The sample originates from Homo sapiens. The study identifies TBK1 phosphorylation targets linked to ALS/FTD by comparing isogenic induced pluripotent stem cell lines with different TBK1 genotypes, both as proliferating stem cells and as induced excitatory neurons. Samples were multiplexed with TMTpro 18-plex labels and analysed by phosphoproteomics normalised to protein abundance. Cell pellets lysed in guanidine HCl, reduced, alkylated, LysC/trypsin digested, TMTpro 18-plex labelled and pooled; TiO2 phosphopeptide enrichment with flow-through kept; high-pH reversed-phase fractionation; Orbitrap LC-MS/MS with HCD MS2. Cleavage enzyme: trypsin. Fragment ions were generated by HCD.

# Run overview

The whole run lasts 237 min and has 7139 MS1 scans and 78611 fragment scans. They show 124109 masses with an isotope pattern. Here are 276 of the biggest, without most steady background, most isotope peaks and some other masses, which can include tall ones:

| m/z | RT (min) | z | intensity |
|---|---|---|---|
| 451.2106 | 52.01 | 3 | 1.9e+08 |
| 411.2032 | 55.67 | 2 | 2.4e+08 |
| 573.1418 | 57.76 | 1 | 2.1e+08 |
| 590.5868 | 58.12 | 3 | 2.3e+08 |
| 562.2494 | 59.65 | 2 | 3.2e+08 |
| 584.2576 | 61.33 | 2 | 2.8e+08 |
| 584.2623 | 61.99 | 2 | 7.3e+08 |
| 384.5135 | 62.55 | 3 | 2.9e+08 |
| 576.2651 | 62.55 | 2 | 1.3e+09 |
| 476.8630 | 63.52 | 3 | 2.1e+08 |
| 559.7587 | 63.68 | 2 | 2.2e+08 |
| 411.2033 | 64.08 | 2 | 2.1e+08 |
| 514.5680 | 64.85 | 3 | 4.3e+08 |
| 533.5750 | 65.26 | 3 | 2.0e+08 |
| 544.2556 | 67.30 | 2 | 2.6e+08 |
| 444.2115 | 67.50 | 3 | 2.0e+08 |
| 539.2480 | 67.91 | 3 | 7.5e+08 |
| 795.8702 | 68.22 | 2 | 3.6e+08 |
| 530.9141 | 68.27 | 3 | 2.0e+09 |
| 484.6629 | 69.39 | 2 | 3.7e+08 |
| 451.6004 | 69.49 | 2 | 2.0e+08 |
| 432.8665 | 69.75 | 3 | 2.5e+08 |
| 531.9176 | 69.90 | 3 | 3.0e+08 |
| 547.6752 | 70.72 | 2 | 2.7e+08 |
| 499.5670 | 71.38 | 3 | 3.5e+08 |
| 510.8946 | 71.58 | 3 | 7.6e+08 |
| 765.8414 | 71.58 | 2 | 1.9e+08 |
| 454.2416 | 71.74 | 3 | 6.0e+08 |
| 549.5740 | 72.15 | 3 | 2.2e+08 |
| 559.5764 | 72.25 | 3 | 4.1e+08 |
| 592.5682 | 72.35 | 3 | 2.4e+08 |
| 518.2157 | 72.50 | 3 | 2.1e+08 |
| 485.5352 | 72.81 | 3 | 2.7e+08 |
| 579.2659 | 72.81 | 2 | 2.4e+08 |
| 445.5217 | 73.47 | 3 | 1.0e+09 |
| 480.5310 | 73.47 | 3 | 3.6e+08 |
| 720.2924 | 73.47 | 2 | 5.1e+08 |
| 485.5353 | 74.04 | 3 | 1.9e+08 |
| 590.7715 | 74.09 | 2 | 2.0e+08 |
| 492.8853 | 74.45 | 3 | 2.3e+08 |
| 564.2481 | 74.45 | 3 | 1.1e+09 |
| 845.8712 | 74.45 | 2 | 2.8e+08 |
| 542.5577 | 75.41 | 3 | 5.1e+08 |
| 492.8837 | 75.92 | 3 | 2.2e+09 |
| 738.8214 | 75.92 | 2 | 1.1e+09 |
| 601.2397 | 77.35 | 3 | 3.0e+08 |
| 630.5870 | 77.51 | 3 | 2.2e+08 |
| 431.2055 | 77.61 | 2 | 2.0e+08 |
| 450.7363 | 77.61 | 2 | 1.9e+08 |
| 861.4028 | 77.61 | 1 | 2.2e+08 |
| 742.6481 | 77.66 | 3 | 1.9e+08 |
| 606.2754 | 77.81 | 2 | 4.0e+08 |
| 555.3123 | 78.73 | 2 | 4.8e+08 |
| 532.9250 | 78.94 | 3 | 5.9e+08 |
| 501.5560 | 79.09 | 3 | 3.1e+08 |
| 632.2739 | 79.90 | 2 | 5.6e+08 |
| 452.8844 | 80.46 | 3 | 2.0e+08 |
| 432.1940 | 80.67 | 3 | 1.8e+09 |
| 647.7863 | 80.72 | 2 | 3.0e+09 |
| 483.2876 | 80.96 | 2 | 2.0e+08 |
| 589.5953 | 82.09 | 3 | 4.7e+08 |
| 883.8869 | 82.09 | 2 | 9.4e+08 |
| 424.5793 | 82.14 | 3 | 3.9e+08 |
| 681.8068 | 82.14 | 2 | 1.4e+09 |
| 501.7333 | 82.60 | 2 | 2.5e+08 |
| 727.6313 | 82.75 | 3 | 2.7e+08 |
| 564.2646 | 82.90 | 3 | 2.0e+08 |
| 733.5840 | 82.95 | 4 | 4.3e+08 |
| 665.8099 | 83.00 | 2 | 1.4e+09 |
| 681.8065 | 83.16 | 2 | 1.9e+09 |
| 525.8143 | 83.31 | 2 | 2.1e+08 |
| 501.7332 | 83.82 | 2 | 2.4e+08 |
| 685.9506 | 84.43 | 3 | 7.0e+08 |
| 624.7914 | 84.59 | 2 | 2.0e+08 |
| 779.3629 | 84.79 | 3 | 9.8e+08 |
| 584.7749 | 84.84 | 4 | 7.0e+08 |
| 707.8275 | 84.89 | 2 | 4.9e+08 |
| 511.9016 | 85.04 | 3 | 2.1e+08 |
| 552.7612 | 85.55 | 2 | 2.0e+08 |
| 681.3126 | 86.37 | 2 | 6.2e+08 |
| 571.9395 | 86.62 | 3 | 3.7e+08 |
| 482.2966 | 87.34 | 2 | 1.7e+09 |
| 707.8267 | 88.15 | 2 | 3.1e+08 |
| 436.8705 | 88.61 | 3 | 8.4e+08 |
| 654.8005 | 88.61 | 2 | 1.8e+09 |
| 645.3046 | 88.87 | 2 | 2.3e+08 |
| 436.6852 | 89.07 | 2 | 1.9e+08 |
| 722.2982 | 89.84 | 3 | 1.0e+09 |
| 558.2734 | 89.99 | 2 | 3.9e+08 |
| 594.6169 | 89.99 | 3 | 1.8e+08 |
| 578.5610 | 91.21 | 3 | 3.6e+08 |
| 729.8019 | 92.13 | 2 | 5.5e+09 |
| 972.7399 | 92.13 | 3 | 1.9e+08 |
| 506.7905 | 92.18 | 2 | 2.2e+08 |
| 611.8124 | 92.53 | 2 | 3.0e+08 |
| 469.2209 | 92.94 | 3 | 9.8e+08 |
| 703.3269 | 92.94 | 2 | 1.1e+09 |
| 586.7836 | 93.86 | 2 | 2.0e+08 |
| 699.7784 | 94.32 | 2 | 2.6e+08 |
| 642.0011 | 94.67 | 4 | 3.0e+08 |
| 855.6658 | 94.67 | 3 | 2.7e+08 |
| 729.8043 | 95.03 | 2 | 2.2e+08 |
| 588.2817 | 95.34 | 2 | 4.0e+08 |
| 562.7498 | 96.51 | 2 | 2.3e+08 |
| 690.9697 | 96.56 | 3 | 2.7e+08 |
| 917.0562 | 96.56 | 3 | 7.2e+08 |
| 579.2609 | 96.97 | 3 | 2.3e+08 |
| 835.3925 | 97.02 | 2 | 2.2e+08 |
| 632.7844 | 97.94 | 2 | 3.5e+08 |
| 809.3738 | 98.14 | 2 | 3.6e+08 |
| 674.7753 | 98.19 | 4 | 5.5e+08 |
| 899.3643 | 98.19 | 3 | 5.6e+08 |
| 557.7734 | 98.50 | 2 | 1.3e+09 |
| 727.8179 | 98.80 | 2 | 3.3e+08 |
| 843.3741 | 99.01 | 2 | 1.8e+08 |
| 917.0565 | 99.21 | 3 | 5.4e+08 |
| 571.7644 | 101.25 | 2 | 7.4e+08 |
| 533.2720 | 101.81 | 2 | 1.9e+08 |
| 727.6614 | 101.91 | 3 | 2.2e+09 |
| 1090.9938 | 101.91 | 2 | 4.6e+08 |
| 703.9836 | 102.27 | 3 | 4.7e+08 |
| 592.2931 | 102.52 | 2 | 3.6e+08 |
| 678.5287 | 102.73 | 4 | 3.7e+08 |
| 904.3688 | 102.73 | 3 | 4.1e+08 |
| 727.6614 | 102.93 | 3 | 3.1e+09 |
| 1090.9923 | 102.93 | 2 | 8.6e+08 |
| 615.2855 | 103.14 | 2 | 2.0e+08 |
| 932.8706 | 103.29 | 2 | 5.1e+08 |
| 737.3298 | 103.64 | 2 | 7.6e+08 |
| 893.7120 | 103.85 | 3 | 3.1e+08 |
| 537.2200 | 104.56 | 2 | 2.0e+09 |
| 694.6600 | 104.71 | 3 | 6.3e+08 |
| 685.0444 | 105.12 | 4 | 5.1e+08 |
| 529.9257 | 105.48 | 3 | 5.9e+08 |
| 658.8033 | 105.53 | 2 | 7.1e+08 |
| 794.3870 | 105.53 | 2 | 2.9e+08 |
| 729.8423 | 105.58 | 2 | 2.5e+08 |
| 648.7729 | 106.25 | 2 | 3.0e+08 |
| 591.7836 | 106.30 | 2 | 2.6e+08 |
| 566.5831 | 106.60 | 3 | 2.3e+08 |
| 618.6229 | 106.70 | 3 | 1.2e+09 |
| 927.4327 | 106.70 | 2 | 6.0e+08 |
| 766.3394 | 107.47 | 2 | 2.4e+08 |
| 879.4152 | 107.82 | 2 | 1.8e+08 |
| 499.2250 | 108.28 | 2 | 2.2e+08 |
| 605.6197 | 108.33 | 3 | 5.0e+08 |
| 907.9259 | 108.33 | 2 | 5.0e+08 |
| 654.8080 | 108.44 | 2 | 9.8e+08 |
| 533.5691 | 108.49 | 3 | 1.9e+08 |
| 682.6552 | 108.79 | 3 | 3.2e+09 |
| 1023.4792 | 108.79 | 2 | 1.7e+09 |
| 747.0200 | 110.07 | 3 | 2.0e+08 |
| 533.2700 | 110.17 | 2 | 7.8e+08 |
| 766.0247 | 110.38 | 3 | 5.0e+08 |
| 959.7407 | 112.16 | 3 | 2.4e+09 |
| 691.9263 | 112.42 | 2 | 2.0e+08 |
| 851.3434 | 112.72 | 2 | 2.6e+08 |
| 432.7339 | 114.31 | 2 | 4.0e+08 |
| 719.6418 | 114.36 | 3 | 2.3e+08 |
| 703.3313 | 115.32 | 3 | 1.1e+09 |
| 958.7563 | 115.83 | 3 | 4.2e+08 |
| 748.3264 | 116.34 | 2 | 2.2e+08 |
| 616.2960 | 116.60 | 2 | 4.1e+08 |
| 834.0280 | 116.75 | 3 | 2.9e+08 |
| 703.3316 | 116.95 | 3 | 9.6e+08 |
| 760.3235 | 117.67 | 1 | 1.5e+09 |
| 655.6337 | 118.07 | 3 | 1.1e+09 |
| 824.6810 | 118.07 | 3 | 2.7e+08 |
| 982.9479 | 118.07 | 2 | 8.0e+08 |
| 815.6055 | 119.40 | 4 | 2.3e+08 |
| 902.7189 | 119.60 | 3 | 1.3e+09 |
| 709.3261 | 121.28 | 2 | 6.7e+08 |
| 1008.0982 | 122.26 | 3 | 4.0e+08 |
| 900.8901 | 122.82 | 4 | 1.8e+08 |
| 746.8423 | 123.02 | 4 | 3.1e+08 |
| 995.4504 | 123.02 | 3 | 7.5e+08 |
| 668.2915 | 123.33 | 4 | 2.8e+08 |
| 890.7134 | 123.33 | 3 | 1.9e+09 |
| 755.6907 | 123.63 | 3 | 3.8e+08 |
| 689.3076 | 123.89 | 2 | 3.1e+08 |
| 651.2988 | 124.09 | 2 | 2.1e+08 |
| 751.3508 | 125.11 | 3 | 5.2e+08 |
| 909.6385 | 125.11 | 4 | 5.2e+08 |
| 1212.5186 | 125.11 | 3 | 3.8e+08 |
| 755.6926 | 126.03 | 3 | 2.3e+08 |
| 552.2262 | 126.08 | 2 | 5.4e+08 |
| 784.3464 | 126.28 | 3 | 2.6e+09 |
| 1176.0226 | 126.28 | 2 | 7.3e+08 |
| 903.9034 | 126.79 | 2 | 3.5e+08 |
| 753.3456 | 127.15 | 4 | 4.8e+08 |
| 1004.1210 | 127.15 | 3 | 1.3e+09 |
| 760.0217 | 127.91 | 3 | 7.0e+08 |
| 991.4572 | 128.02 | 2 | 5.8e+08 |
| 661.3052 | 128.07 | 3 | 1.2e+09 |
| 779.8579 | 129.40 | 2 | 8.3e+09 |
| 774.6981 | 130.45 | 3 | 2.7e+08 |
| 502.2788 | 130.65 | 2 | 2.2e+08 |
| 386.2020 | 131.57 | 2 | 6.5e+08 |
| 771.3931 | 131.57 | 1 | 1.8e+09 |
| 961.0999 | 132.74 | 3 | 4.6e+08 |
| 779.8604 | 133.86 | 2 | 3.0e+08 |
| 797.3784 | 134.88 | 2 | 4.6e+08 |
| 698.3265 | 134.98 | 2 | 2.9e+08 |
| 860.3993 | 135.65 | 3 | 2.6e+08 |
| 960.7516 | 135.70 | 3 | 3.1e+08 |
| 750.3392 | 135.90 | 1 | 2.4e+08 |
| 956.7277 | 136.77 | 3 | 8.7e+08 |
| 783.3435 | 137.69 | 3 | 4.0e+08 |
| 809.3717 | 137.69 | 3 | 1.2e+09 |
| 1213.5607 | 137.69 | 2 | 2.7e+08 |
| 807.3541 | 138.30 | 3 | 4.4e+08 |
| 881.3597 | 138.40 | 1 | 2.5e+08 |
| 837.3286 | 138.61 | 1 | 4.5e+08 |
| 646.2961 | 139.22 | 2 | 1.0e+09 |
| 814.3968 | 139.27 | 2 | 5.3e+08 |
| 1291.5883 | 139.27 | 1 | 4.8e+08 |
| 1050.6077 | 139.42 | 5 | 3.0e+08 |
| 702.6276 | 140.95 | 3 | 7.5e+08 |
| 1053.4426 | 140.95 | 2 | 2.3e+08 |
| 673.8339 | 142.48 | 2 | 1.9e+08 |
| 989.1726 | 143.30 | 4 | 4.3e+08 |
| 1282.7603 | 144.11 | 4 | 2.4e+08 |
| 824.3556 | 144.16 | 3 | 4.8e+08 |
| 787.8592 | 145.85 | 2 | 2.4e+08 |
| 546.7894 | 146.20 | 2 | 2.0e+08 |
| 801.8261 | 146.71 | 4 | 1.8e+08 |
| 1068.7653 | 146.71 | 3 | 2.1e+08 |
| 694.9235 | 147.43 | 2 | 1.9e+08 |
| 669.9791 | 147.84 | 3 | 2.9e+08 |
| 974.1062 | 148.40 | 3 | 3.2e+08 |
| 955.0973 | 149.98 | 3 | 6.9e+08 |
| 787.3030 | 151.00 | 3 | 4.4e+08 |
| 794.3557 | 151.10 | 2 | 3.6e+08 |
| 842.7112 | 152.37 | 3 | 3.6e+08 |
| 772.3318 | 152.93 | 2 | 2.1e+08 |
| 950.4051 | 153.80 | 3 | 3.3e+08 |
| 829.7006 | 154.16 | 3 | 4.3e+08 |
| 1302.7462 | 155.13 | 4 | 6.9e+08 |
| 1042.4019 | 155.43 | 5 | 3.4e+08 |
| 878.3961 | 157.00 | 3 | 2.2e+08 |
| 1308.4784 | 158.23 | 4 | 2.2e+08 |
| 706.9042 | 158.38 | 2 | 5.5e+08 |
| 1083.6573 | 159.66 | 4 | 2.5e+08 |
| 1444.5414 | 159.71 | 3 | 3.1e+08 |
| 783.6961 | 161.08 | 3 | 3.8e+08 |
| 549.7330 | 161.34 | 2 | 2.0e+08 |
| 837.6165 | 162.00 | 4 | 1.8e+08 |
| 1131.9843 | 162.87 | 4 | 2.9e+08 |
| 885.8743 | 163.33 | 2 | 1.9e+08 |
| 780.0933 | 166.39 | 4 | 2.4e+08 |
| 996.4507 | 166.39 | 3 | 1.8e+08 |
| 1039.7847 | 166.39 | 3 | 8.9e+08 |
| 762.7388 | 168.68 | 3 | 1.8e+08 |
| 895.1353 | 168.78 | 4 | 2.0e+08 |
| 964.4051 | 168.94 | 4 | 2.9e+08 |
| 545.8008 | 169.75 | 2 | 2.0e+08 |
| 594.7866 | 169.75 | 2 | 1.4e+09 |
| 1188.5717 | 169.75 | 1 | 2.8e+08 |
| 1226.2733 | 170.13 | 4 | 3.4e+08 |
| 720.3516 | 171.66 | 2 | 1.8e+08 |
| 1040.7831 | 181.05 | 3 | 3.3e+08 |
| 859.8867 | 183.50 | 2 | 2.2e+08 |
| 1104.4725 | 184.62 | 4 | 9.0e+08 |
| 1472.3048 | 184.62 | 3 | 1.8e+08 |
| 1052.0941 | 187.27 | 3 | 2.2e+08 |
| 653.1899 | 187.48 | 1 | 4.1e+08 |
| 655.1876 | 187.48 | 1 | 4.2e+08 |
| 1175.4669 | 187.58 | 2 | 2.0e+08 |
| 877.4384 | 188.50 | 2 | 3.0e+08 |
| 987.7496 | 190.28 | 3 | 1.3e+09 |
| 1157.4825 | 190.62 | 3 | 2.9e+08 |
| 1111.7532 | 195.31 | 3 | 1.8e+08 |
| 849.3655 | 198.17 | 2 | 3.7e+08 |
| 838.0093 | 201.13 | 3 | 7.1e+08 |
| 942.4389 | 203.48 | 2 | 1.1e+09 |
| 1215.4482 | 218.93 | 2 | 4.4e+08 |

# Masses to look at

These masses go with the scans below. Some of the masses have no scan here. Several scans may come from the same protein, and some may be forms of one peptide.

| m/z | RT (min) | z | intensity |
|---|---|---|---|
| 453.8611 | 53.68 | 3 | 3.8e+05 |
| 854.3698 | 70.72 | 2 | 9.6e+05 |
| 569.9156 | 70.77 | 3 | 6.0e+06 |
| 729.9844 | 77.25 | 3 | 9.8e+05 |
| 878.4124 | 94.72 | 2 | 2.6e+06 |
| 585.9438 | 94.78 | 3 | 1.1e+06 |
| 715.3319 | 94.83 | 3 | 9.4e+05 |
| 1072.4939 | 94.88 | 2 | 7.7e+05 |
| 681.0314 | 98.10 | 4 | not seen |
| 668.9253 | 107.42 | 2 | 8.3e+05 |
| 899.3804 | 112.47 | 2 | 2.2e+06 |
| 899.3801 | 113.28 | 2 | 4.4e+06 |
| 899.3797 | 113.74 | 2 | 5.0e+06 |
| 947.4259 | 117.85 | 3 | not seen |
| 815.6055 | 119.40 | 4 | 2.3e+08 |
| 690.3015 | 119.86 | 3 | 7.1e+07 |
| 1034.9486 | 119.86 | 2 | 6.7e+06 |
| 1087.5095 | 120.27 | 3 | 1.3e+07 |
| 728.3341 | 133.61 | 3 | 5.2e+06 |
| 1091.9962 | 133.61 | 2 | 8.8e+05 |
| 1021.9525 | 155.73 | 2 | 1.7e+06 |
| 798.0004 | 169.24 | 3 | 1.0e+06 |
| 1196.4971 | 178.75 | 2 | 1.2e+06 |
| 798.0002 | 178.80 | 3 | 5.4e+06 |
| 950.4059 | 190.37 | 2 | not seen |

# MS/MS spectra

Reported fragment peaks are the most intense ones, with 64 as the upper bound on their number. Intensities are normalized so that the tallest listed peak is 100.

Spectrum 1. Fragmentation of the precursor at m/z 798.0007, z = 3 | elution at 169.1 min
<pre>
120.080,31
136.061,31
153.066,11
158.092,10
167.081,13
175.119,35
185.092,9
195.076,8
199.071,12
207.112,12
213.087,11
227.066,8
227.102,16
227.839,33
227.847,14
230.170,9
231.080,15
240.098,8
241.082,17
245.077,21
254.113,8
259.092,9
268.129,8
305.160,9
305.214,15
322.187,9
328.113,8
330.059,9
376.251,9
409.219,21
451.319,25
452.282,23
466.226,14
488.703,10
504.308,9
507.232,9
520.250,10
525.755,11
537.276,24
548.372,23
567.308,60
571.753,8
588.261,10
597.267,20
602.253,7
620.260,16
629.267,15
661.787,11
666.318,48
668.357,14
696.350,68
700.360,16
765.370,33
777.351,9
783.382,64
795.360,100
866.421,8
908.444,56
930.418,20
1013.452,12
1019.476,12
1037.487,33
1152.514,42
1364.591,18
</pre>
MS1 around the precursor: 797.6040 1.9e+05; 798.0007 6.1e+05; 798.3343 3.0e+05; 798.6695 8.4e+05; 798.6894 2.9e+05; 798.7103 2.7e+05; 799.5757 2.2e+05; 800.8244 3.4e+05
Ranked matches: {"(tmtpro)-FDESM(ox)T(ph)EDEIEEQSFR": 0.99}
Source protein: Centrosome-associated protein 350 (CEP350, Q5VT06)
Ion assignments:
y1 175.119
y2 322.187
y3 409.219
y4 537.276
y5 666.318
y6 795.360
y7 908.444
y8 1037.487
y9 1152.514
b1 452.282
b2 567.308
b3 696.350
b4 783.382
b5 930.418
y1-NH3 158.092
y2-NH3 305.160
y4-NH3 520.250
y6-H2O 777.351
y8-H2O 1019.476
y11-H3PO4 1364.591
b4-H2O 765.370
b5-CH4SO 866.421
b6-H3PO4 1013.452
a3 668.357
int DE-H2O 227.066
int EE-H2O 241.082
int DE 245.077
int EE 259.092
imm. F 120.080
intact tag 305.214

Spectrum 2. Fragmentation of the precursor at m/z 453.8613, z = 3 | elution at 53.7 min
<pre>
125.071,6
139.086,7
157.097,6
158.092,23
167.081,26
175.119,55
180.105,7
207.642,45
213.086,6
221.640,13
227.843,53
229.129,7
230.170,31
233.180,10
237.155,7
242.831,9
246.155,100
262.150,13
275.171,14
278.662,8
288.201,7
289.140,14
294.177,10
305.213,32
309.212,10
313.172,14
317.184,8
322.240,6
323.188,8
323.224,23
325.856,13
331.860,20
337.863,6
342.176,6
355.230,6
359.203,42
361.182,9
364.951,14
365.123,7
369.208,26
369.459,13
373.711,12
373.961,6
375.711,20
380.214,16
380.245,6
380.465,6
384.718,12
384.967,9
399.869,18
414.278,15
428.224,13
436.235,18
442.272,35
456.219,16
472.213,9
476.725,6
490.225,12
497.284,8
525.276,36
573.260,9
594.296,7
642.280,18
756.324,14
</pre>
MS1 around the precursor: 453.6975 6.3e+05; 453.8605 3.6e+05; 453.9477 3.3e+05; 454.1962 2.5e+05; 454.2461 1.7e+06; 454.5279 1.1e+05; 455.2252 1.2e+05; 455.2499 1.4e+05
Ranked matches: {"(tmtpro)-HNS(ph)M(ox)EDAR": 0.99}
Source protein: Intraflagellar transport protein 140 homolog (IFT140, Q96RY7)
Ion assignments:
y1 175.119
y2 246.155
y3 361.182
y4 490.225
b1 442.272
b1++ 221.640
b2++ 278.662
y1-NH3 158.092
y2-NH3 229.129
y4-H2O 472.213
y5-CH4SO 573.260
b3-H3PO4++ 313.172
a1 414.278
intact tag 305.213

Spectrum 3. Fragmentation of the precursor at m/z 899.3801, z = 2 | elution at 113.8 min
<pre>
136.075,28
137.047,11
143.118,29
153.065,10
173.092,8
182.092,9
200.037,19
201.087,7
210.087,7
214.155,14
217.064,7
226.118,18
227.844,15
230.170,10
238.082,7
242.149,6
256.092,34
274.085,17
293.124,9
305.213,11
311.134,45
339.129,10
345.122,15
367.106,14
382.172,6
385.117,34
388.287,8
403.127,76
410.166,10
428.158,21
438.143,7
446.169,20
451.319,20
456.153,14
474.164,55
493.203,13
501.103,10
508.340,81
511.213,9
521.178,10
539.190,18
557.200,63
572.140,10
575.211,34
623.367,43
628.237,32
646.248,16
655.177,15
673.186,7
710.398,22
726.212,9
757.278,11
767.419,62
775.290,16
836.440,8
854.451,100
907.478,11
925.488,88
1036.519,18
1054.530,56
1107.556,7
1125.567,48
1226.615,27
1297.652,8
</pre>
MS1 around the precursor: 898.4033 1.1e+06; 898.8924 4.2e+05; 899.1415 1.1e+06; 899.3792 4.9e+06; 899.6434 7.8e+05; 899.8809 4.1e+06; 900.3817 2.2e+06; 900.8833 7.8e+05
Ranked matches: {"(ac)-SGS(ph)M(ox)ATAEASGSDGK(tmtpro)": 0.80, "(ac)-S(ph)GSM(ox)ATAEASGSDGK(tmtpro)": 0.20}
Source protein: Cytochrome b5 type B (CYB5B, O43169)
Ion assignments, assuming the first:
y1 451.319
y2 508.340
y3 623.367
y4 710.398
y5 767.419
y6 854.451
y7 925.488
y8 1054.530
y9 1125.567
y10 1226.615
y11 1297.652
b4 501.103
b5 572.140
b6 673.186
y6-H2O 836.440
y7-H2O 907.478
y8-H2O 1036.519
y9-H2O 1107.556
b3-H3PO4 256.092
b4-H3PO4 403.127
b5-H3PO4 474.164
b6-H3PO4 575.211
b6-H2O 655.177
b7-H3PO4 646.248
b7-H2O 726.212
b8-H3PO4 775.290
int AT 173.092
int AE 201.087
intact tag 305.213

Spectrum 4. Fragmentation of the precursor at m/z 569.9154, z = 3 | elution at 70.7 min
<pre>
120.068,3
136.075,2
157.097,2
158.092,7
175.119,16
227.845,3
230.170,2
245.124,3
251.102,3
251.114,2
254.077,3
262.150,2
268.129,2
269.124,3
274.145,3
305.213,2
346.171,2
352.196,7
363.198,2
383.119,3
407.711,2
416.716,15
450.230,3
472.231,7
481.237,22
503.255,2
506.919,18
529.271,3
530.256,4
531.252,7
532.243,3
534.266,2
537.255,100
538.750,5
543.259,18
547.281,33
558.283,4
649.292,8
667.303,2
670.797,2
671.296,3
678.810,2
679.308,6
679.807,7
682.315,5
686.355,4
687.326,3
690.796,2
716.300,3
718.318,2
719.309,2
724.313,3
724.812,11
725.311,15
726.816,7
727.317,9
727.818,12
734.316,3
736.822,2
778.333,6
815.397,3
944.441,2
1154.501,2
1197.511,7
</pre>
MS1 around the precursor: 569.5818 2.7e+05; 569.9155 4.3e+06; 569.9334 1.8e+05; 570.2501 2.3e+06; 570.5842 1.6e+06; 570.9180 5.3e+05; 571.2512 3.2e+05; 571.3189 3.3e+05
Ranked matches: {"(tmtpro)-C(cam)S(ph)DEERPSTSR": 0.99}
Source protein: F-box only protein 38 (FBXO38, Q6PIJ6)
Ion assignments:
y1 175.119
y2 262.150
y3 363.198
y4 450.230
y5 547.281
y5++ 274.145
y6++ 352.196
y7++ 416.716
y8++ 481.237
y9++ 538.750
y1-NH3 158.092
y2-NH3 245.124
y3-NH3 346.171
y5-H2O 529.271
y5-NH3 530.256
y6-NH3 686.355
y7-NH3 815.397
y7-H2O++ 407.711
y8-NH3 944.441
y8-H2O++ 472.231
b2-H3PO4 534.266
b3-H3PO4 649.292
b4-H3PO4 778.333
b6-H3PO4++ 532.243
b10-H3PO4++ 718.318
prec-H3PO4+++ 537.255
intact tag 305.213

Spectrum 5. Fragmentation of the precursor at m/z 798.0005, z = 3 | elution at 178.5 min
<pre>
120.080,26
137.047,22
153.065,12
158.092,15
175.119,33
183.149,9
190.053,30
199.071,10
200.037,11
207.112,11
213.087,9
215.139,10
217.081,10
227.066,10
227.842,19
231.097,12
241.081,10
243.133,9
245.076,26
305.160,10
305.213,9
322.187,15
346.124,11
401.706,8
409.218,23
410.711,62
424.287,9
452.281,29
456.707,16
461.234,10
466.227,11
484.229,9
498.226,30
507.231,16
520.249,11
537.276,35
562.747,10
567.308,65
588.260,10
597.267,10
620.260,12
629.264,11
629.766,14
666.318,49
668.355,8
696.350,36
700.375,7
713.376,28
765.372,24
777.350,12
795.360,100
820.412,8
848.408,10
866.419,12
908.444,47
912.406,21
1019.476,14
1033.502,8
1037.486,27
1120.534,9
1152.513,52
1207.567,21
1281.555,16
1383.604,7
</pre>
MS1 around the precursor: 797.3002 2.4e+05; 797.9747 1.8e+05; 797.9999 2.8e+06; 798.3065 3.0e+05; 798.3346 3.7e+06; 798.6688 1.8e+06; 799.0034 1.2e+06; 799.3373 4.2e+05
The same precursor as scan 1, but 9 min later. A modification may sit on another residue here, which would move the fragments between the two sites. Recurring here: that scan's y2, y3, y4, y5, y6, y7, y8 and y9.
Ranked matches: {"(tmtpro)-FDES(ph)M(ox)TEDEIEEQSFR": 0.95}
Source protein: Centrosome-associated protein 350 (CEP350, Q5VT06)
Ion assignments:
y1 175.119
y2 322.187
y3 409.218
y4 537.276
y5 666.318
y6 795.360
y7 908.444
y8 1037.486
y9 1152.513
y10 1281.555
b1 452.281
b2 567.308
b3 696.350
y1-NH3 158.092
y2-NH3 305.160
y4-NH3 520.249
y6-H2O 777.350
y8-H2O 1019.476
b4-H3PO4 765.372
b5-H3PO4 912.406
a1 424.287
a3 668.355
int TE-H2O 213.087
int EI-CO 215.139
int DE-CO 217.081
int DE-H2O 227.066
int TE 231.097
int EI 243.133
int DE 245.076
int TED 346.124
imm. F 120.080
intact tag 305.213

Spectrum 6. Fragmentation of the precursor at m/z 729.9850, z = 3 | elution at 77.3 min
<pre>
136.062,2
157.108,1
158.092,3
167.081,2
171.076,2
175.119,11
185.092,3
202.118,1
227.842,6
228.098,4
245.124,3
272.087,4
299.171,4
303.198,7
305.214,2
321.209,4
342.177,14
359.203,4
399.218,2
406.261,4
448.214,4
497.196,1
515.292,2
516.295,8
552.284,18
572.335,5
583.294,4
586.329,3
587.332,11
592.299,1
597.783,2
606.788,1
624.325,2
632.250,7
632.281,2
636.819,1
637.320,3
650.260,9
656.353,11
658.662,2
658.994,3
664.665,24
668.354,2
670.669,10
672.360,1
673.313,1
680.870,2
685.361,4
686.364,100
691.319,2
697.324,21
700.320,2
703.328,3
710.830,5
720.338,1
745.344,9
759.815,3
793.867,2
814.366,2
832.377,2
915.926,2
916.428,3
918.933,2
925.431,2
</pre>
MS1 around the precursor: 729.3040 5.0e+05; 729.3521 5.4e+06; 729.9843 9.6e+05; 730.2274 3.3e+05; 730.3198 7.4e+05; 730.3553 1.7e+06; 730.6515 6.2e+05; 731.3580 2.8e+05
Ranked matches: {"(tmtpro)-TPS(ph)PES(ph)HRSPAEGSER": 0.45, "(tmtpro)-TPS(ph)PESHRS(ph)PAEGSER": 0.45}
Source protein: Microtubule-associated protein 1S (MAP1S, Q66K74)
Ion assignments, assuming the first:
y1 175.119
y4 448.214
y7 745.344
y8 832.377
y13++ 759.815
b1 406.261
y1-H2O 157.108
y1-NH3 158.092
y8-H2O 814.366
y11-H3PO4++ 597.783
y13-H3PO4++ 710.830
b3-H3PO4 572.335
b9-H3PO4++ 673.313
prec-H3PO4+++ 697.324
intact tag 305.214

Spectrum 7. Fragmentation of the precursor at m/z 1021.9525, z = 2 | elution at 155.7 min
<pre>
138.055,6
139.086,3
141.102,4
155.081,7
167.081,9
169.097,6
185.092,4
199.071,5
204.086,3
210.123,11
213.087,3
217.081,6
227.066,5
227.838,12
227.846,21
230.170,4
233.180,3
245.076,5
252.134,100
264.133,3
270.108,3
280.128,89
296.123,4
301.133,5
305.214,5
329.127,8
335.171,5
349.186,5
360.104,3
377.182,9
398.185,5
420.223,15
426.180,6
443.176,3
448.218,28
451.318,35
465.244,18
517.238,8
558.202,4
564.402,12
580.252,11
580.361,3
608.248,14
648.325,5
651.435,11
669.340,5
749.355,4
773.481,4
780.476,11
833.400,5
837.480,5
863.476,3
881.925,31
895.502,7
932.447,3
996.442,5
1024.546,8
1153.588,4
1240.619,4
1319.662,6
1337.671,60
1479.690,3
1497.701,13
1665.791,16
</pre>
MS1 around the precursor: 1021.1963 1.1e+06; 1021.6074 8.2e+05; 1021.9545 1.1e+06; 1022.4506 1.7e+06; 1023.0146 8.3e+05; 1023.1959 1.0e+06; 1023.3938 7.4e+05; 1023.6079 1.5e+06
Ranked matches: {"(ac)-AS(ph)PPAC(cam)PSEEDESLK(tmtpro)": 0.99}
Source protein: cAMP-dependent protein kinase type I-beta regulatory subunit (PRKAR1B, P31321)
Ion assignments:
y1 451.318
y2 564.402
y3 651.435
y4 780.476
y5 895.502
y6 1024.546
y7 1153.588
y8 1240.619
y9 1337.671
y9++ 669.340
y10 1497.701
y10++ 749.355
y12 1665.791
y12++ 833.400
y13++ 881.925
y9-H2O 1319.662
y10-H2O 1479.690
b3-H3PO4 280.128
b4-H3PO4 377.182
b5-H3PO4 448.218
b6-H3PO4 608.248
int PA-CO 141.102
int PS-H2O 167.081
int PA 169.097
int PS 185.092
int SE-H2O 199.071
int SE 217.081
int ED-H2O 227.066
int ED 245.076
int PAC(cam) 329.127
int PPAC(cam) 426.180
int PSEE 443.176
int PSEED 558.202
intact tag 305.214

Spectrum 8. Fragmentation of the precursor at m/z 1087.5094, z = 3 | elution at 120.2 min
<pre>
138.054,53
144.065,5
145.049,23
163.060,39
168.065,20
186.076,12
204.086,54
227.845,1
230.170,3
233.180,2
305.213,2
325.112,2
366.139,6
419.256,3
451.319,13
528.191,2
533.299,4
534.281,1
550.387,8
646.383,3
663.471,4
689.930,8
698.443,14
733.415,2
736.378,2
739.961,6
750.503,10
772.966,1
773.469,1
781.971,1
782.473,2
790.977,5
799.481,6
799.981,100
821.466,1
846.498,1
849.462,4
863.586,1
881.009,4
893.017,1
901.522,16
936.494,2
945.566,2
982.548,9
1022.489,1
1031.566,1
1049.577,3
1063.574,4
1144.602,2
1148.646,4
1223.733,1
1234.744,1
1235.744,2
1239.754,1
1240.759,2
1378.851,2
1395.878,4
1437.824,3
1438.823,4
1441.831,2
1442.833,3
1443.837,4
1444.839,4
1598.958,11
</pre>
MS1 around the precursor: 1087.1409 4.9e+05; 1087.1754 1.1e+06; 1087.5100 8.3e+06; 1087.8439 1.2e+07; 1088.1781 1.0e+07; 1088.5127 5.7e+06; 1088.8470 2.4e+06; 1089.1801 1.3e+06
Ranked matches: {"(tmtpro)-NN(HexNAc2Hex9)ISLVK(tmtpro)": 0.90}
Source protein: Cell surface hyaluronidase CEMIP2 (CEMIP2, Q9UHN6)
Ion assignments:
y1 451.319
y2 550.387
y3 663.471
y4 750.503
y5 863.586
b1 419.256
b2 533.299
b3 646.383
b4 733.415
b5 846.498
b6 945.566
HexNAc fragment 138.054
HexNAc fragment 144.065
HexNAc-2H2O 168.065
HexNAc-H2O 186.076
HexNAc 204.086
HexHexNAc 366.139
Hex2HexNAc 528.191
Y0++ 698.443
Y1++ 799.981
Y2++ 901.522
Y3++ 982.548
Y4++ 1063.574
Y5++ 1144.602
Y0 1395.878
Y1 1598.958
intact tag 305.213

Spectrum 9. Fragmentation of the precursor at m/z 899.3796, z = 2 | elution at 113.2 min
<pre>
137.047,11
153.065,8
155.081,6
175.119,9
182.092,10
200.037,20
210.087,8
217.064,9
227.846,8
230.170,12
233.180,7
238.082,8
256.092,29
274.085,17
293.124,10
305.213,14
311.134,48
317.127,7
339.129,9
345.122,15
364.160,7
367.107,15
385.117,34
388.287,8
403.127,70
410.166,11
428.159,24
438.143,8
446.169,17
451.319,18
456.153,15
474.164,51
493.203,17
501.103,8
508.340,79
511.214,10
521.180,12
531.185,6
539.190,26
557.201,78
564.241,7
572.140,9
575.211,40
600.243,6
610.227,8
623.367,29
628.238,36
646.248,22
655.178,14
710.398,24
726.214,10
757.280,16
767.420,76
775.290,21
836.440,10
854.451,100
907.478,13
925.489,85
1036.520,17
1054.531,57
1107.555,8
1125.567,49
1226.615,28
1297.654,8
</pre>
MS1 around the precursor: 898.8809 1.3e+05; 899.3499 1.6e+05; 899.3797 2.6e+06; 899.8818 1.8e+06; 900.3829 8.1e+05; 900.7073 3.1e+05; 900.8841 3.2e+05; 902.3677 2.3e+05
Ranked matches: {"(ac)-SGS(ph)M(ox)ATAEASGSDGK(tmtpro)": 0.70, "(ac)-S(ph)GSM(ox)ATAEASGSDGK(tmtpro)": 0.25}
Source protein: Cytochrome b5 type B (CYB5B, O43169)
Ion assignments, assuming the first:
y1 451.319
y2 508.340
y3 623.367
y4 710.398
y5 767.420
y6 854.451
y7 925.489
y8 1054.531
y9 1125.567
y10 1226.615
y11 1297.654
b4 501.103
b5 572.140
y6-H2O 836.440
y7-H2O 907.478
y8-H2O 1036.520
y9-H2O 1107.555
b3-H3PO4 256.092
b4-H3PO4 403.127
b5-H3PO4 474.164
b6-H3PO4 575.211
b6-H2O 655.178
b7-H3PO4 646.248
b7-H2O 726.214
b8-H3PO4 775.290
intact tag 305.213

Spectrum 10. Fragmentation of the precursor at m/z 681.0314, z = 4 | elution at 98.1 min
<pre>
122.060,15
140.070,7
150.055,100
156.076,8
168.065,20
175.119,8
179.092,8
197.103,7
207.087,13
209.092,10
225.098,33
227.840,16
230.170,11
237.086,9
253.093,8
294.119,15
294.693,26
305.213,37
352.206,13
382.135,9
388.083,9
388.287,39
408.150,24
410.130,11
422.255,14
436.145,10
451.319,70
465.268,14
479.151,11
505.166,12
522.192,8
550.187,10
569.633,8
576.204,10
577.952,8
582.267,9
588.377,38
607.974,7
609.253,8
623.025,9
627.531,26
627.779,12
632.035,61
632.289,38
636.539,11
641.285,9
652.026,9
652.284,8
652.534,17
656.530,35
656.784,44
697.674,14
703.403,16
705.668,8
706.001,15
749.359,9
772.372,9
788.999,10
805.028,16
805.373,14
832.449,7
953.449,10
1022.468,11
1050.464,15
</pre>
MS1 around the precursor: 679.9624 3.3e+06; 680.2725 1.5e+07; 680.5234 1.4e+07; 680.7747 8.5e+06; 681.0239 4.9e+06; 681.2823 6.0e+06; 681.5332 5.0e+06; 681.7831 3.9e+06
Ranked matches: no confident match

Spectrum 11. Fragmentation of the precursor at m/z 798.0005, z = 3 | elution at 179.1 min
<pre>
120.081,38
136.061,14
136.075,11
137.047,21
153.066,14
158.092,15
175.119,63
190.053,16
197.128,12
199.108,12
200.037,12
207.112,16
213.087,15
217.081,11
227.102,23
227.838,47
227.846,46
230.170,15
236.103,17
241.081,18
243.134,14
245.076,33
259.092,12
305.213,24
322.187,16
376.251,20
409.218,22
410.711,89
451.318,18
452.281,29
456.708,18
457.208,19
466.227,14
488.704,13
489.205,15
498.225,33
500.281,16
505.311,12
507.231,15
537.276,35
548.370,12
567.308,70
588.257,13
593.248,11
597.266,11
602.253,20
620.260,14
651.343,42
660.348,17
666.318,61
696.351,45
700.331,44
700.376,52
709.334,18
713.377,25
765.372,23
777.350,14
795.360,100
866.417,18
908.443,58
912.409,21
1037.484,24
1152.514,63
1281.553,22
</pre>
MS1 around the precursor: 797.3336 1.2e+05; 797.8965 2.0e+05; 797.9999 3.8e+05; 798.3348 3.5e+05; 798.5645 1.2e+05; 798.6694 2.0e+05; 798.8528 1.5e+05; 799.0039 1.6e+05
Same precursor as scan 5. Recurring here: that scan's y3, y4, y5, y6, y7, y8, y9 and y10.
Ranked matches: {"(tmtpro)-FDES(ph)M(ox)TEDEIEEQSFR": 0.95, "(tmtpro)-FDESM(ox)T(ph)EDEIEEQSFR": 0.05}
Source protein: Centrosome-associated protein 350 (CEP350, Q5VT06)
Ion assignments, assuming the first:
y1 175.119
y2 322.187
y3 409.218
y4 537.276
y5 666.318
y6 795.360
y7 908.443
y8 1037.484
y9 1152.514
y10 1281.553
b1 452.281
b2 567.308
b3 696.351
y1-NH3 158.092
y6-H2O 777.350
b4-H3PO4 765.372
b5-H3PO4 912.409
int DE-CO 217.081
int EE-H2O 241.081
int EI 243.134
int DE 245.076
int EE 259.092
imm. F 120.081
intact tag 305.213

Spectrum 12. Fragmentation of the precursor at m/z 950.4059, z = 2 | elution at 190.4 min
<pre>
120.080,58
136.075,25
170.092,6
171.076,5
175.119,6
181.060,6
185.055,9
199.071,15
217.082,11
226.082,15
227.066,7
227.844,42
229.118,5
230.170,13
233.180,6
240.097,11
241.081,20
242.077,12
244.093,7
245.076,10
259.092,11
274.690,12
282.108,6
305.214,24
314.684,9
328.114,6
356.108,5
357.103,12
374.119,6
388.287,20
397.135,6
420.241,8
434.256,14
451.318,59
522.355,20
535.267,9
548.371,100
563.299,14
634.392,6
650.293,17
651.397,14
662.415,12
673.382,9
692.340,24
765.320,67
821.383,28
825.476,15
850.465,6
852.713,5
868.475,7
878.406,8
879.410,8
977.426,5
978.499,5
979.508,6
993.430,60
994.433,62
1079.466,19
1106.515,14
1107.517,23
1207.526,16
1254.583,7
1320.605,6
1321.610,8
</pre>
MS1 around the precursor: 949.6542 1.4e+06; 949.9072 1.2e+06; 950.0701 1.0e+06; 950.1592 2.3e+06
Ranked matches: {"(tmtpro)-EEEEEEEEEEER with an M+1 precursor": 0.60}
Source protein: Podocalyxin-like protein 2 (PODXL2, Q9NZ53) (or a close relative), if the peptide is right
Ion assignments:
y1 175.119
b1 434.256
b2 563.299
b3 692.340
b4 821.383
b6 1079.466
intact tag 305.214

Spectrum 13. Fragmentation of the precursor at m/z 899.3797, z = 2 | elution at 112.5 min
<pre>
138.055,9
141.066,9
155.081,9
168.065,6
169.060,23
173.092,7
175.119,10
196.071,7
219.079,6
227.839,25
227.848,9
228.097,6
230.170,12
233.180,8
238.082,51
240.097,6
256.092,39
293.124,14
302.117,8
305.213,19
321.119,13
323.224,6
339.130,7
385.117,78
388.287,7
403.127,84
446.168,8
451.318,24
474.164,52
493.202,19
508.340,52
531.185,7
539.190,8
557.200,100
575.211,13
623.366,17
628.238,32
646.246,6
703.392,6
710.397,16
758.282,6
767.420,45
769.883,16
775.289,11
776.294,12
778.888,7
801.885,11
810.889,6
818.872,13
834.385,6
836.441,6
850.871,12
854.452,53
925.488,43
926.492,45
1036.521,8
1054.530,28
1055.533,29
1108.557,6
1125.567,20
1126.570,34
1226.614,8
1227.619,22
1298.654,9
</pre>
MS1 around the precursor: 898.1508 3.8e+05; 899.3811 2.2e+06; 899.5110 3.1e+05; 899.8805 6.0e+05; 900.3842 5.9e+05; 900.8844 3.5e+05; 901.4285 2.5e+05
Ranked matches: {"(ac)-S(ph)GSM(ox)ATAEASGSDGK(tmtpro)": 0.50, "(ac)-SGS(ph)M(ox)ATAEASGSDGK(tmtpro)": 0.45}
Source protein: Cytochrome b5 type B (CYB5B, O43169)
Ion assignments, assuming the first:
y1 451.318
y2 508.340
y3 623.366
y4 710.397
y5 767.420
y6 854.452
y7 925.488
y8 1054.530
y9 1125.567
y10 1226.614
y6-H2O 836.441
y8-H2O 1036.521
b2-H3PO4 169.060
b3-H3PO4 256.092
b4-H3PO4 403.127
b5-H3PO4 474.164
b6-H3PO4 575.211
b7-H3PO4 646.246
b8-H3PO4 775.289
int AT-H2O 155.081
int AT 173.092
int M(ox)A 219.079
intact tag 305.213
b8-H3PO4 13C 776.294
y7 13C 926.492
y8 13C 1055.533

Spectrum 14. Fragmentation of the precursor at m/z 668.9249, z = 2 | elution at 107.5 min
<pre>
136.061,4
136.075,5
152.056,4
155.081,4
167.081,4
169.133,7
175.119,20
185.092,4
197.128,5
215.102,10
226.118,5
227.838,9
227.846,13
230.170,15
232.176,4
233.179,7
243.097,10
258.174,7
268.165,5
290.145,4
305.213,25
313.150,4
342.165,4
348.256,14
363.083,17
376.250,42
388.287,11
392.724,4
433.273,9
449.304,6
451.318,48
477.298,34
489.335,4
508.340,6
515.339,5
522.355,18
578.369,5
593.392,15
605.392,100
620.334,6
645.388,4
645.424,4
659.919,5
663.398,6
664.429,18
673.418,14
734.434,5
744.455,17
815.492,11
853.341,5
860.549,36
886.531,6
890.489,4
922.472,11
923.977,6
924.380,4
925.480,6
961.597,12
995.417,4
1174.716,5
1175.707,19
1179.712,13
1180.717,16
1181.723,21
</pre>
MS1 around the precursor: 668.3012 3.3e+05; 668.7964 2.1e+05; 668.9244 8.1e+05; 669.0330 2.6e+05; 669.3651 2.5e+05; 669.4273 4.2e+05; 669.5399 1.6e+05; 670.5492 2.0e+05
Ranked matches: {"(tmtpro)-ATPVAAAK(tmtpro)": 0.99}
Source protein: Microtubule-associated protein 1S (MAP1S, Q66K74)
Ion assignments:
y1 451.318
y2 522.355
y3 593.392
y4 664.429
y6 860.549
y7 961.597
b1 376.250
b2 477.298
b4 673.418
b5 744.455
b6 815.492
b7 886.531
a1 348.256
a2 449.304
a4 645.424
prec-H2O++ 659.919
int PVA 268.165
intact tag 305.213

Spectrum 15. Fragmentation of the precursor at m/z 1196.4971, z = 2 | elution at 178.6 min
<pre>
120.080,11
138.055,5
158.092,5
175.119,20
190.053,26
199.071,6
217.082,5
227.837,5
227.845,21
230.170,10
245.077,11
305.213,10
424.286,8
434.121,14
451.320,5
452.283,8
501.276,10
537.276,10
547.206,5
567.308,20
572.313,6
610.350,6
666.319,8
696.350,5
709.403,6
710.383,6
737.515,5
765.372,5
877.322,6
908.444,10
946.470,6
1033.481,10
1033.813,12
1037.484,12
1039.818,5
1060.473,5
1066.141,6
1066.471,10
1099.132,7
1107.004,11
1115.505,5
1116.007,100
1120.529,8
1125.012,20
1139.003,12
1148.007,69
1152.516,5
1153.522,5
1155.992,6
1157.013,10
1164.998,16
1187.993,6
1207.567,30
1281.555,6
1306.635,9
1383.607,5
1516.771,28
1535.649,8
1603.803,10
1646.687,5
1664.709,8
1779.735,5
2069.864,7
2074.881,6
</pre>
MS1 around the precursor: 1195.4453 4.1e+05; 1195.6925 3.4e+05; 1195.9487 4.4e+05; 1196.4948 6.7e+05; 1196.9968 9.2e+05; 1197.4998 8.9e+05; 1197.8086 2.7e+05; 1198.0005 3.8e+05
The same neutral mass as scan 5, at another charge and at about the same time. Shared peaks include that scan's b3, y1, y4, y5, y7, y8, y9 and y10.
Ranked matches: {"(tmtpro)-FDES(ph)M(ox)TEDEIEEQSFR": 0.85, "(tmtpro)-FDESM(ox)T(ph)EDEIEEQSFR": 0.10}
Source protein: Centrosome-associated protein 350 (CEP350, Q5VT06)
Ion assignments, assuming the first:
y1 175.119
y4 537.276
y5 666.319
y7 908.444
y8 1037.484
y9 1152.516
y10 1281.555
b1 452.283
b2 567.308
b3 696.350
y1-NH3 158.092
b4-H3PO4 765.372
a1 424.286
imm. F 120.080
intact tag 305.213
y9 13C 1153.522

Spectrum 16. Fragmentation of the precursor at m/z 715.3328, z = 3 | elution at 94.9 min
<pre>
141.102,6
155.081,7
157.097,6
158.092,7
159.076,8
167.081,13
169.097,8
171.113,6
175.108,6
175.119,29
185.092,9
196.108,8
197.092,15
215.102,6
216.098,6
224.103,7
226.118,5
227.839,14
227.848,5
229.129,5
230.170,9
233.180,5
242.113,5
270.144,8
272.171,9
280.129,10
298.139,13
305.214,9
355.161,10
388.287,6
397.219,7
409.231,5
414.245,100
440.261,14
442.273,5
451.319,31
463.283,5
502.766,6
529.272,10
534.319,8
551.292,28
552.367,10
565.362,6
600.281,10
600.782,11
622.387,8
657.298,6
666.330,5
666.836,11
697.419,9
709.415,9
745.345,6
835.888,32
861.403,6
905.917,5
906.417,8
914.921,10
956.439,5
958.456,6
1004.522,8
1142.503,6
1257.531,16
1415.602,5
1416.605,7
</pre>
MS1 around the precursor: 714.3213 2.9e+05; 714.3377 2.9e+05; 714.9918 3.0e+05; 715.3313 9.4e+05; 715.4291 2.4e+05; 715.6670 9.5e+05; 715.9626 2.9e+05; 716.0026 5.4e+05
Ranked matches: {"(ac)-ATTGTPTADRGDAAATDDPAAR": 0.90}
Source protein: Dipeptidyl peptidase 9 (DPP9, Q86TI2)
Ion assignments:
y1 175.119
y4 414.245
y5 529.272
y7 745.345
y10 958.456
y17++ 835.888
y19++ 914.921
b2 215.102
y1-NH3 158.092
y2-NH3 229.129
y4-NH3 397.219
y19-H2O++ 905.917
y19-NH3++ 906.417
y20-H2O++ 956.439
b2-H2O 197.092
b3-H2O 298.139
b4-H2O 355.161
int PTA 270.144

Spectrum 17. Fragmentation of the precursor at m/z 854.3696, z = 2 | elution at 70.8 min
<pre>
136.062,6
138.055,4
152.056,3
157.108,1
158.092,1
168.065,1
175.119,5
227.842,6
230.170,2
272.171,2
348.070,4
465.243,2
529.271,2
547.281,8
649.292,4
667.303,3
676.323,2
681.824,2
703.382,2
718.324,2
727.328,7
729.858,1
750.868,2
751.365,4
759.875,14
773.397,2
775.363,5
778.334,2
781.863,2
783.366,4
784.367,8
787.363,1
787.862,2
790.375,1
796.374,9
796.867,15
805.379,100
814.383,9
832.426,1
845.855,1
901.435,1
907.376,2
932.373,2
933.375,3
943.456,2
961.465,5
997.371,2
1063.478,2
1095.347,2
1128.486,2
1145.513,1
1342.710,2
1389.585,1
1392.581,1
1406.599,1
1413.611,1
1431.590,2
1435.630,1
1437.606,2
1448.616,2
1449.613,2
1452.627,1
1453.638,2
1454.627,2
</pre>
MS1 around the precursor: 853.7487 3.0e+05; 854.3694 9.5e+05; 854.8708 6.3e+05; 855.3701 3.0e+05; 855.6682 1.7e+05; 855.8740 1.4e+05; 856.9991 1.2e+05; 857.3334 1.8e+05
Ranked matches: {"(tmtpro)-C(cam)S(ph)DEERPSTSR": 0.99}
Source protein: F-box only protein 38 (FBXO38, Q6PIJ6)
Ion assignments:
y1 175.119
y5 547.281
y6 703.382
y7 832.426
y8 961.465
b1 465.243
y1-H2O 157.108
y1-NH3 158.092
y5-H2O 529.271
y8-H2O 943.456
y10-H3PO4 1145.513
b3-H3PO4 649.292
b4-H3PO4 778.334
b5-H3PO4 907.376
b6-H3PO4 1063.478
b10-H3PO4 1435.630
b10-H3PO4++ 718.324
prec-H3PO4++ 805.379
prec-NH3++ 845.855

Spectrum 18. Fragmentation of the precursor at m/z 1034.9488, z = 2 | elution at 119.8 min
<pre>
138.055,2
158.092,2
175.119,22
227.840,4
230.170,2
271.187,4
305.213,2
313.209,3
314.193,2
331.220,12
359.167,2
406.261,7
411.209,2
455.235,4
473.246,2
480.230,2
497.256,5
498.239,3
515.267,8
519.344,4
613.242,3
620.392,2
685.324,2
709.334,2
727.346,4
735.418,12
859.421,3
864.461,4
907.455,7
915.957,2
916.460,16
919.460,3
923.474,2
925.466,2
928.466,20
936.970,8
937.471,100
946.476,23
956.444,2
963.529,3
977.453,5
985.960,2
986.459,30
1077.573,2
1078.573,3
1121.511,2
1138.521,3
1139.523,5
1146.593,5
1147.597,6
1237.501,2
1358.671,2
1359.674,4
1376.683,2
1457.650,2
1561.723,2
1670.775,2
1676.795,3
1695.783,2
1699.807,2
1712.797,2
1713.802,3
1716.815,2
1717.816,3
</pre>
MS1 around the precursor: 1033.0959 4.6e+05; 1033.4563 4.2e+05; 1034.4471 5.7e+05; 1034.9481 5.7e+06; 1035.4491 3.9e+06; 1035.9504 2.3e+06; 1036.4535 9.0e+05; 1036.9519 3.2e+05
Ranked matches: {"(tmtpro)-TLTDEVNS(ph)PDS(ph)DRR": 0.99}
Source protein: SWI/SNF complex subunit SMARCC2 (SMARCC2, Q8TAQ2)
Ion assignments:
y1 175.119
y2 331.220
y4 613.242
b1 406.261
b2 519.344
b3 620.392
b4 735.418
b5 864.461
b6 963.529
b7 1077.573
y1-NH3 158.092
y2-H2O 313.209
y2-NH3 314.193
y4-H3PO4 515.267
y6-H3PO4 727.346
b8-H3PO4 1146.593
b10-H3PO4 1358.671
prec-H3PO4++ 985.960
intact tag 305.213
b8-H3PO4 13C 1147.597

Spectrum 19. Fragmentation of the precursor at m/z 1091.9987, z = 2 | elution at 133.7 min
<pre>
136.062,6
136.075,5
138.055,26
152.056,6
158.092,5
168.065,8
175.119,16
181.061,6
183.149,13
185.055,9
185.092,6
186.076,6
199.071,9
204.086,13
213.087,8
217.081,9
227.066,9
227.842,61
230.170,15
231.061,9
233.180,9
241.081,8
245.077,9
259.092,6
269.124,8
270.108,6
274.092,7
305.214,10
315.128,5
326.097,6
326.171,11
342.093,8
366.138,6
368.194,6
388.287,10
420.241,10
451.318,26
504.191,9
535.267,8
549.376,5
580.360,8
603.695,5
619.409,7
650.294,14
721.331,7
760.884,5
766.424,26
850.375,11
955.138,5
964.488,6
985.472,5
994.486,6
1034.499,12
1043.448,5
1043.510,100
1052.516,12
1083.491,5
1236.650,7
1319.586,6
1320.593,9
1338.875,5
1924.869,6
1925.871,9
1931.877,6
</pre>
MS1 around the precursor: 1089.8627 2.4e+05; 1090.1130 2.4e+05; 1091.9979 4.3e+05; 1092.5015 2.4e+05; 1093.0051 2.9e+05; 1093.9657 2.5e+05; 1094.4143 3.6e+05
Ranked matches: {"(tmtpro)-DDDAETGLT(ph)DGEEK(tmtpro)": 0.70, "(tmtpro)-DDDAET(ph)GLTDGEEK(tmtpro)": 0.30}
Source protein: Synaptotagmin-1 (SYT1, P21579)
Ion assignments, assuming the first:
y1 451.318
y2 580.360
y4 766.424
b1 420.241
b2 535.267
b3 650.294
b4 721.331
b5 850.375
y6-H3PO4 964.488
b10-H3PO4 1319.586
prec-NH3++ 1083.491
intact tag 305.214
b10-H3PO4 13C 1320.593

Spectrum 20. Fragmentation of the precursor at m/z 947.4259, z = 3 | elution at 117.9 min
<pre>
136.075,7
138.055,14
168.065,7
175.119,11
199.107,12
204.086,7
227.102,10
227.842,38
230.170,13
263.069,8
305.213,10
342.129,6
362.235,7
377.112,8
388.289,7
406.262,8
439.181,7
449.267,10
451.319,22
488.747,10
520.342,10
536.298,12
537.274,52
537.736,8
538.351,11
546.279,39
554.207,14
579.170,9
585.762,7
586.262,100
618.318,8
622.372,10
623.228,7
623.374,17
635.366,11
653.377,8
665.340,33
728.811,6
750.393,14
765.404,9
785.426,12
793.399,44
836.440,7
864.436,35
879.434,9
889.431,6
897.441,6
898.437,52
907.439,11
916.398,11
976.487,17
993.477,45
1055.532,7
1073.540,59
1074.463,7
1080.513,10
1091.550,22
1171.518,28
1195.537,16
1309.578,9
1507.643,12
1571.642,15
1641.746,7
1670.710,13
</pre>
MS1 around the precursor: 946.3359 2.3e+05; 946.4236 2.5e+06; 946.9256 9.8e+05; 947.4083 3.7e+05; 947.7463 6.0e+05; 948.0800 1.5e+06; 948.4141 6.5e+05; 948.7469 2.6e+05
Ranked matches: no peptide assigned

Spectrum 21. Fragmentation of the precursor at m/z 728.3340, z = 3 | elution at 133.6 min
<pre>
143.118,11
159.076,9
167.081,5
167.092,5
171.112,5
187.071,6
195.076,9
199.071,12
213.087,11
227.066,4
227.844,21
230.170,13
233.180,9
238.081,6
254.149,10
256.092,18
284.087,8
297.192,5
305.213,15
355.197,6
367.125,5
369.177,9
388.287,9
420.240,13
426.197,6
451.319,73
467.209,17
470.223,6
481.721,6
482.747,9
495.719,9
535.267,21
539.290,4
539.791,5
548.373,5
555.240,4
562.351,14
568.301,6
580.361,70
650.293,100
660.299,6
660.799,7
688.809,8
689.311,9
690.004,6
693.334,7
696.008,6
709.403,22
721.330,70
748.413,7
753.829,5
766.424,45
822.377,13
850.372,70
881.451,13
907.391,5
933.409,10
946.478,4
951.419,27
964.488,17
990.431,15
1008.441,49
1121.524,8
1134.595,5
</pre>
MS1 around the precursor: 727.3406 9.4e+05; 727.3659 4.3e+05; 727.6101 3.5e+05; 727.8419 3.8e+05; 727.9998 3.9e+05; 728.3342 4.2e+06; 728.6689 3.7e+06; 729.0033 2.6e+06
Ranked matches: {"(tmtpro)-DDDAETGLT(ph)DGEEK(tmtpro)": 0.99}
Source protein: Synaptotagmin-1 (SYT1, P21579)
Ion assignments:
y1 451.319
y2 580.361
y3 709.403
y4 766.424
y5 881.451
b1 420.240
b2 535.267
b3 650.293
b4 721.330
b5 850.372
b6 951.419
b7 1008.441
b8 1121.524
y2-H2O 562.351
y4-H2O 748.413
y6-H3PO4 964.488
y6-H3PO4++ 482.747
y7-H3PO4++ 539.290
y8-H3PO4 1134.595
b6-H2O 933.409
b7-H2O 990.431
a4 693.334
a5 822.377
int GL-CO 143.118
int TG 159.076
int GL 171.112
int DA 187.071
intact tag 305.213
y7-H3PO4++ 13C 539.791

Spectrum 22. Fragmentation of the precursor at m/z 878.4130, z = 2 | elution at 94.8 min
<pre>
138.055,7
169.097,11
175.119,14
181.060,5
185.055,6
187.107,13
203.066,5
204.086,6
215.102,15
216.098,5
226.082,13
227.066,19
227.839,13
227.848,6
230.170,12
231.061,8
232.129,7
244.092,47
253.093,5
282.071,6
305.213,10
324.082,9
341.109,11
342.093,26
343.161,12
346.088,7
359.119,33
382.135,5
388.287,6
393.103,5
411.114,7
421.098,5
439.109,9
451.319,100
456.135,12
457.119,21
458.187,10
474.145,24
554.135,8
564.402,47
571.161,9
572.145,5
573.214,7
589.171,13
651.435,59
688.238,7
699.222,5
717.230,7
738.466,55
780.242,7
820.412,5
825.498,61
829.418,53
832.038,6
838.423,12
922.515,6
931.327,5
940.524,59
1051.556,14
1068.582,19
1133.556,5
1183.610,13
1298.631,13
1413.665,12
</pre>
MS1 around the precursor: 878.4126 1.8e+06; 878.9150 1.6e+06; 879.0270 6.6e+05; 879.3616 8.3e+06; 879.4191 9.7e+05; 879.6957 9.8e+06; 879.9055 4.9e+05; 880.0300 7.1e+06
Ranked matches: {"VDQDDDQDSSSLK(tmtpro)": 0.99}
Source protein: RING finger protein 214 (RNF214, Q8ND24)
Ion assignments:
y1 451.319
y2 564.402
y3 651.435
y4 738.466
y5 825.498
y6 940.524
y7 1068.582
y8 1183.610
y9 1298.631
y10 1413.665
b2 215.102
b3 343.161
b4 458.187
b5 573.214
b6 688.238
b8 931.327
y6-H2O 922.515
y7-NH3 1051.556
a2 187.107
int DS-H2O 185.055
int DS 203.066
int DQ-CO 216.098
int DD 231.061
int DQ 244.092
int DDD 346.088
int DQD 359.119
int DQDD 474.145
intact tag 305.213

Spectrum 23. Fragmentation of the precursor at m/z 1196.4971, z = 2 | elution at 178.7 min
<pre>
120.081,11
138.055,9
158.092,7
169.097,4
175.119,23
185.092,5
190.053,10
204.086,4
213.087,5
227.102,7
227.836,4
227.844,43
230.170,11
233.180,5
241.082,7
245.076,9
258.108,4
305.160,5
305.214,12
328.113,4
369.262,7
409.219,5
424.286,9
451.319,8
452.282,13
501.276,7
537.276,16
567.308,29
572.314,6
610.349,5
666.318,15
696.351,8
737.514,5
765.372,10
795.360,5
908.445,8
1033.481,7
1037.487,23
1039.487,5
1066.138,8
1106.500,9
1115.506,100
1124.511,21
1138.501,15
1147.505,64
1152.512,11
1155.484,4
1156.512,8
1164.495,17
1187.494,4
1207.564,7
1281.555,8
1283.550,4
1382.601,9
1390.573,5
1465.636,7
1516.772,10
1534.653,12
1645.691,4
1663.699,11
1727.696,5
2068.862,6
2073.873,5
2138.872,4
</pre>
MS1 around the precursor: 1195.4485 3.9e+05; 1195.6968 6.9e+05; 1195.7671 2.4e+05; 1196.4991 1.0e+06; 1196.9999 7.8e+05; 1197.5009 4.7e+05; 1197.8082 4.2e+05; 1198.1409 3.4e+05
The same precursor as scan 15 and at about the same time. Shared peaks include scan 15's b3, y1, y4, y5, y7, y8, y9 and y10.
Ranked matches: {"(tmtpro)-FDES(ph)M(ox)TEDEIEEQSFR": 0.98}
Source protein: Centrosome-associated protein 350 (CEP350, Q5VT06)
Ion assignments:
y1 175.119
y3 409.219
y4 537.276
y5 666.318
y6 795.360
y7 908.445
y8 1037.487
y9 1152.512
y10 1281.555
y11 1382.601
b1 452.282
b2 567.308
b3 696.351
y1-NH3 158.092
y2-NH3 305.160
y12-CH4SO 1465.636
y14-H3PO4 1727.696
b4-H3PO4 765.372
a1 424.286
prec-H3PO4++ 1147.505
prec-CH4SO++ 1164.495
prec-H2O++ 1187.494
imm. F 120.081
intact tag 305.214

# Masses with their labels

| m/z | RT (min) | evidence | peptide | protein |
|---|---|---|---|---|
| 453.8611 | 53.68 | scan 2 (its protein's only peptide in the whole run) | (tmtpro)-HNS(ph)M(ox)EDAR | IFT140 (rests on one peptide) |
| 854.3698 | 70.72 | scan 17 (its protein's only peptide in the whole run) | (tmtpro)-C(cam)S(ph)DEERPSTSR | FBXO38 (rests on one peptide) |
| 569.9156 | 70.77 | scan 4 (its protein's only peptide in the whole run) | (tmtpro)-C(cam)S(ph)DEERPSTSR | FBXO38 (rests on one peptide) |
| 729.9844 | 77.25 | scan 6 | (tmtpro)-TPS(ph)PES(ph)HRSPAEGSER (site uncertain) | MAP1S |
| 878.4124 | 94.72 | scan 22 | VDQDDDQDSSSLK(tmtpro) | RNF214 |
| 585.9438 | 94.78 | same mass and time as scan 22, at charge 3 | VDQDDDQDSSSLK(tmtpro) | RNF214 |
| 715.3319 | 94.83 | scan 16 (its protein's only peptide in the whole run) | (ac)-ATTGTPTADRGDAAATDDPAAR | DPP9 (rests on one peptide) |
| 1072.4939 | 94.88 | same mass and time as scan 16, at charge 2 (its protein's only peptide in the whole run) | (ac)-ATTGTPTADRGDAAATDDPAAR | DPP9 (rests on one peptide) |
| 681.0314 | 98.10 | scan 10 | unknown | - |
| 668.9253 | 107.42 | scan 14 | (tmtpro)-ATPVAAAK(tmtpro) | MAP1S |
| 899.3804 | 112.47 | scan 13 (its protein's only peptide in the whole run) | (ac)-S(ph)GSM(ox)ATAEASGSDGK(tmtpro) (site uncertain) | CYB5B (rests on one peptide) |
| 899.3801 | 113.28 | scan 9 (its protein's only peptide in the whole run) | (ac)-SGS(ph)M(ox)ATAEASGSDGK(tmtpro) (site uncertain) | CYB5B (rests on one peptide) |
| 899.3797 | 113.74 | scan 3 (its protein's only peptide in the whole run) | (ac)-SGS(ph)M(ox)ATAEASGSDGK(tmtpro) (site uncertain) | CYB5B (rests on one peptide) |
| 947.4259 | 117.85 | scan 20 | unknown | - |
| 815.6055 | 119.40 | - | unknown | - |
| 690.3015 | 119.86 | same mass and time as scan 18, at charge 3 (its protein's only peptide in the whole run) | (tmtpro)-TLTDEVNS(ph)PDS(ph)DRR | SMARCC2 (rests on one peptide) |
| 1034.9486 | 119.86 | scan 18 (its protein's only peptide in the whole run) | (tmtpro)-TLTDEVNS(ph)PDS(ph)DRR | SMARCC2 (rests on one peptide) |
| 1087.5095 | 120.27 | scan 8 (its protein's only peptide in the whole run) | (tmtpro)-NN(HexNAc2Hex9)ISLVK(tmtpro) | CEMIP2 (rests on one peptide) |
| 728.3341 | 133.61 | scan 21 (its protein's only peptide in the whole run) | (tmtpro)-DDDAETGLT(ph)DGEEK(tmtpro) | SYT1 (rests on one peptide) |
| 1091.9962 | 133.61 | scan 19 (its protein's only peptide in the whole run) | (tmtpro)-DDDAETGLT(ph)DGEEK(tmtpro) (site uncertain) | SYT1 (rests on one peptide) |
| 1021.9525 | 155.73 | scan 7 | (ac)-AS(ph)PPAC(cam)PSEEDESLK(tmtpro) | PRKAR1B |
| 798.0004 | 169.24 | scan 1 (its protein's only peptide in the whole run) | (tmtpro)-FDESM(ox)T(ph)EDEIEEQSFR | CEP350 (rests on one peptide) |
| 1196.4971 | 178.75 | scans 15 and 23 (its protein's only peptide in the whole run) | (tmtpro)-FDES(ph)M(ox)TEDEIEEQSFR | CEP350 (rests on one peptide) |
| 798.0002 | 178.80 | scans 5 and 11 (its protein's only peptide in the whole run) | (tmtpro)-FDES(ph)M(ox)TEDEIEEQSFR | CEP350 (rests on one peptide) |
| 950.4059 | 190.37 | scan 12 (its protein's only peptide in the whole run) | (tmtpro)-EEEEEEEEEEER with an M+1 precursor (uncertain) | PODXL2 (or a close relative), if the peptide is right (rests on one peptide) |

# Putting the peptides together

- Scans 6 and 14: 2 peptides of Microtubule-associated protein 1S (MAP1S, Q66K74). These scans cover residues 638-653 and 878-885 of its 1059 residues.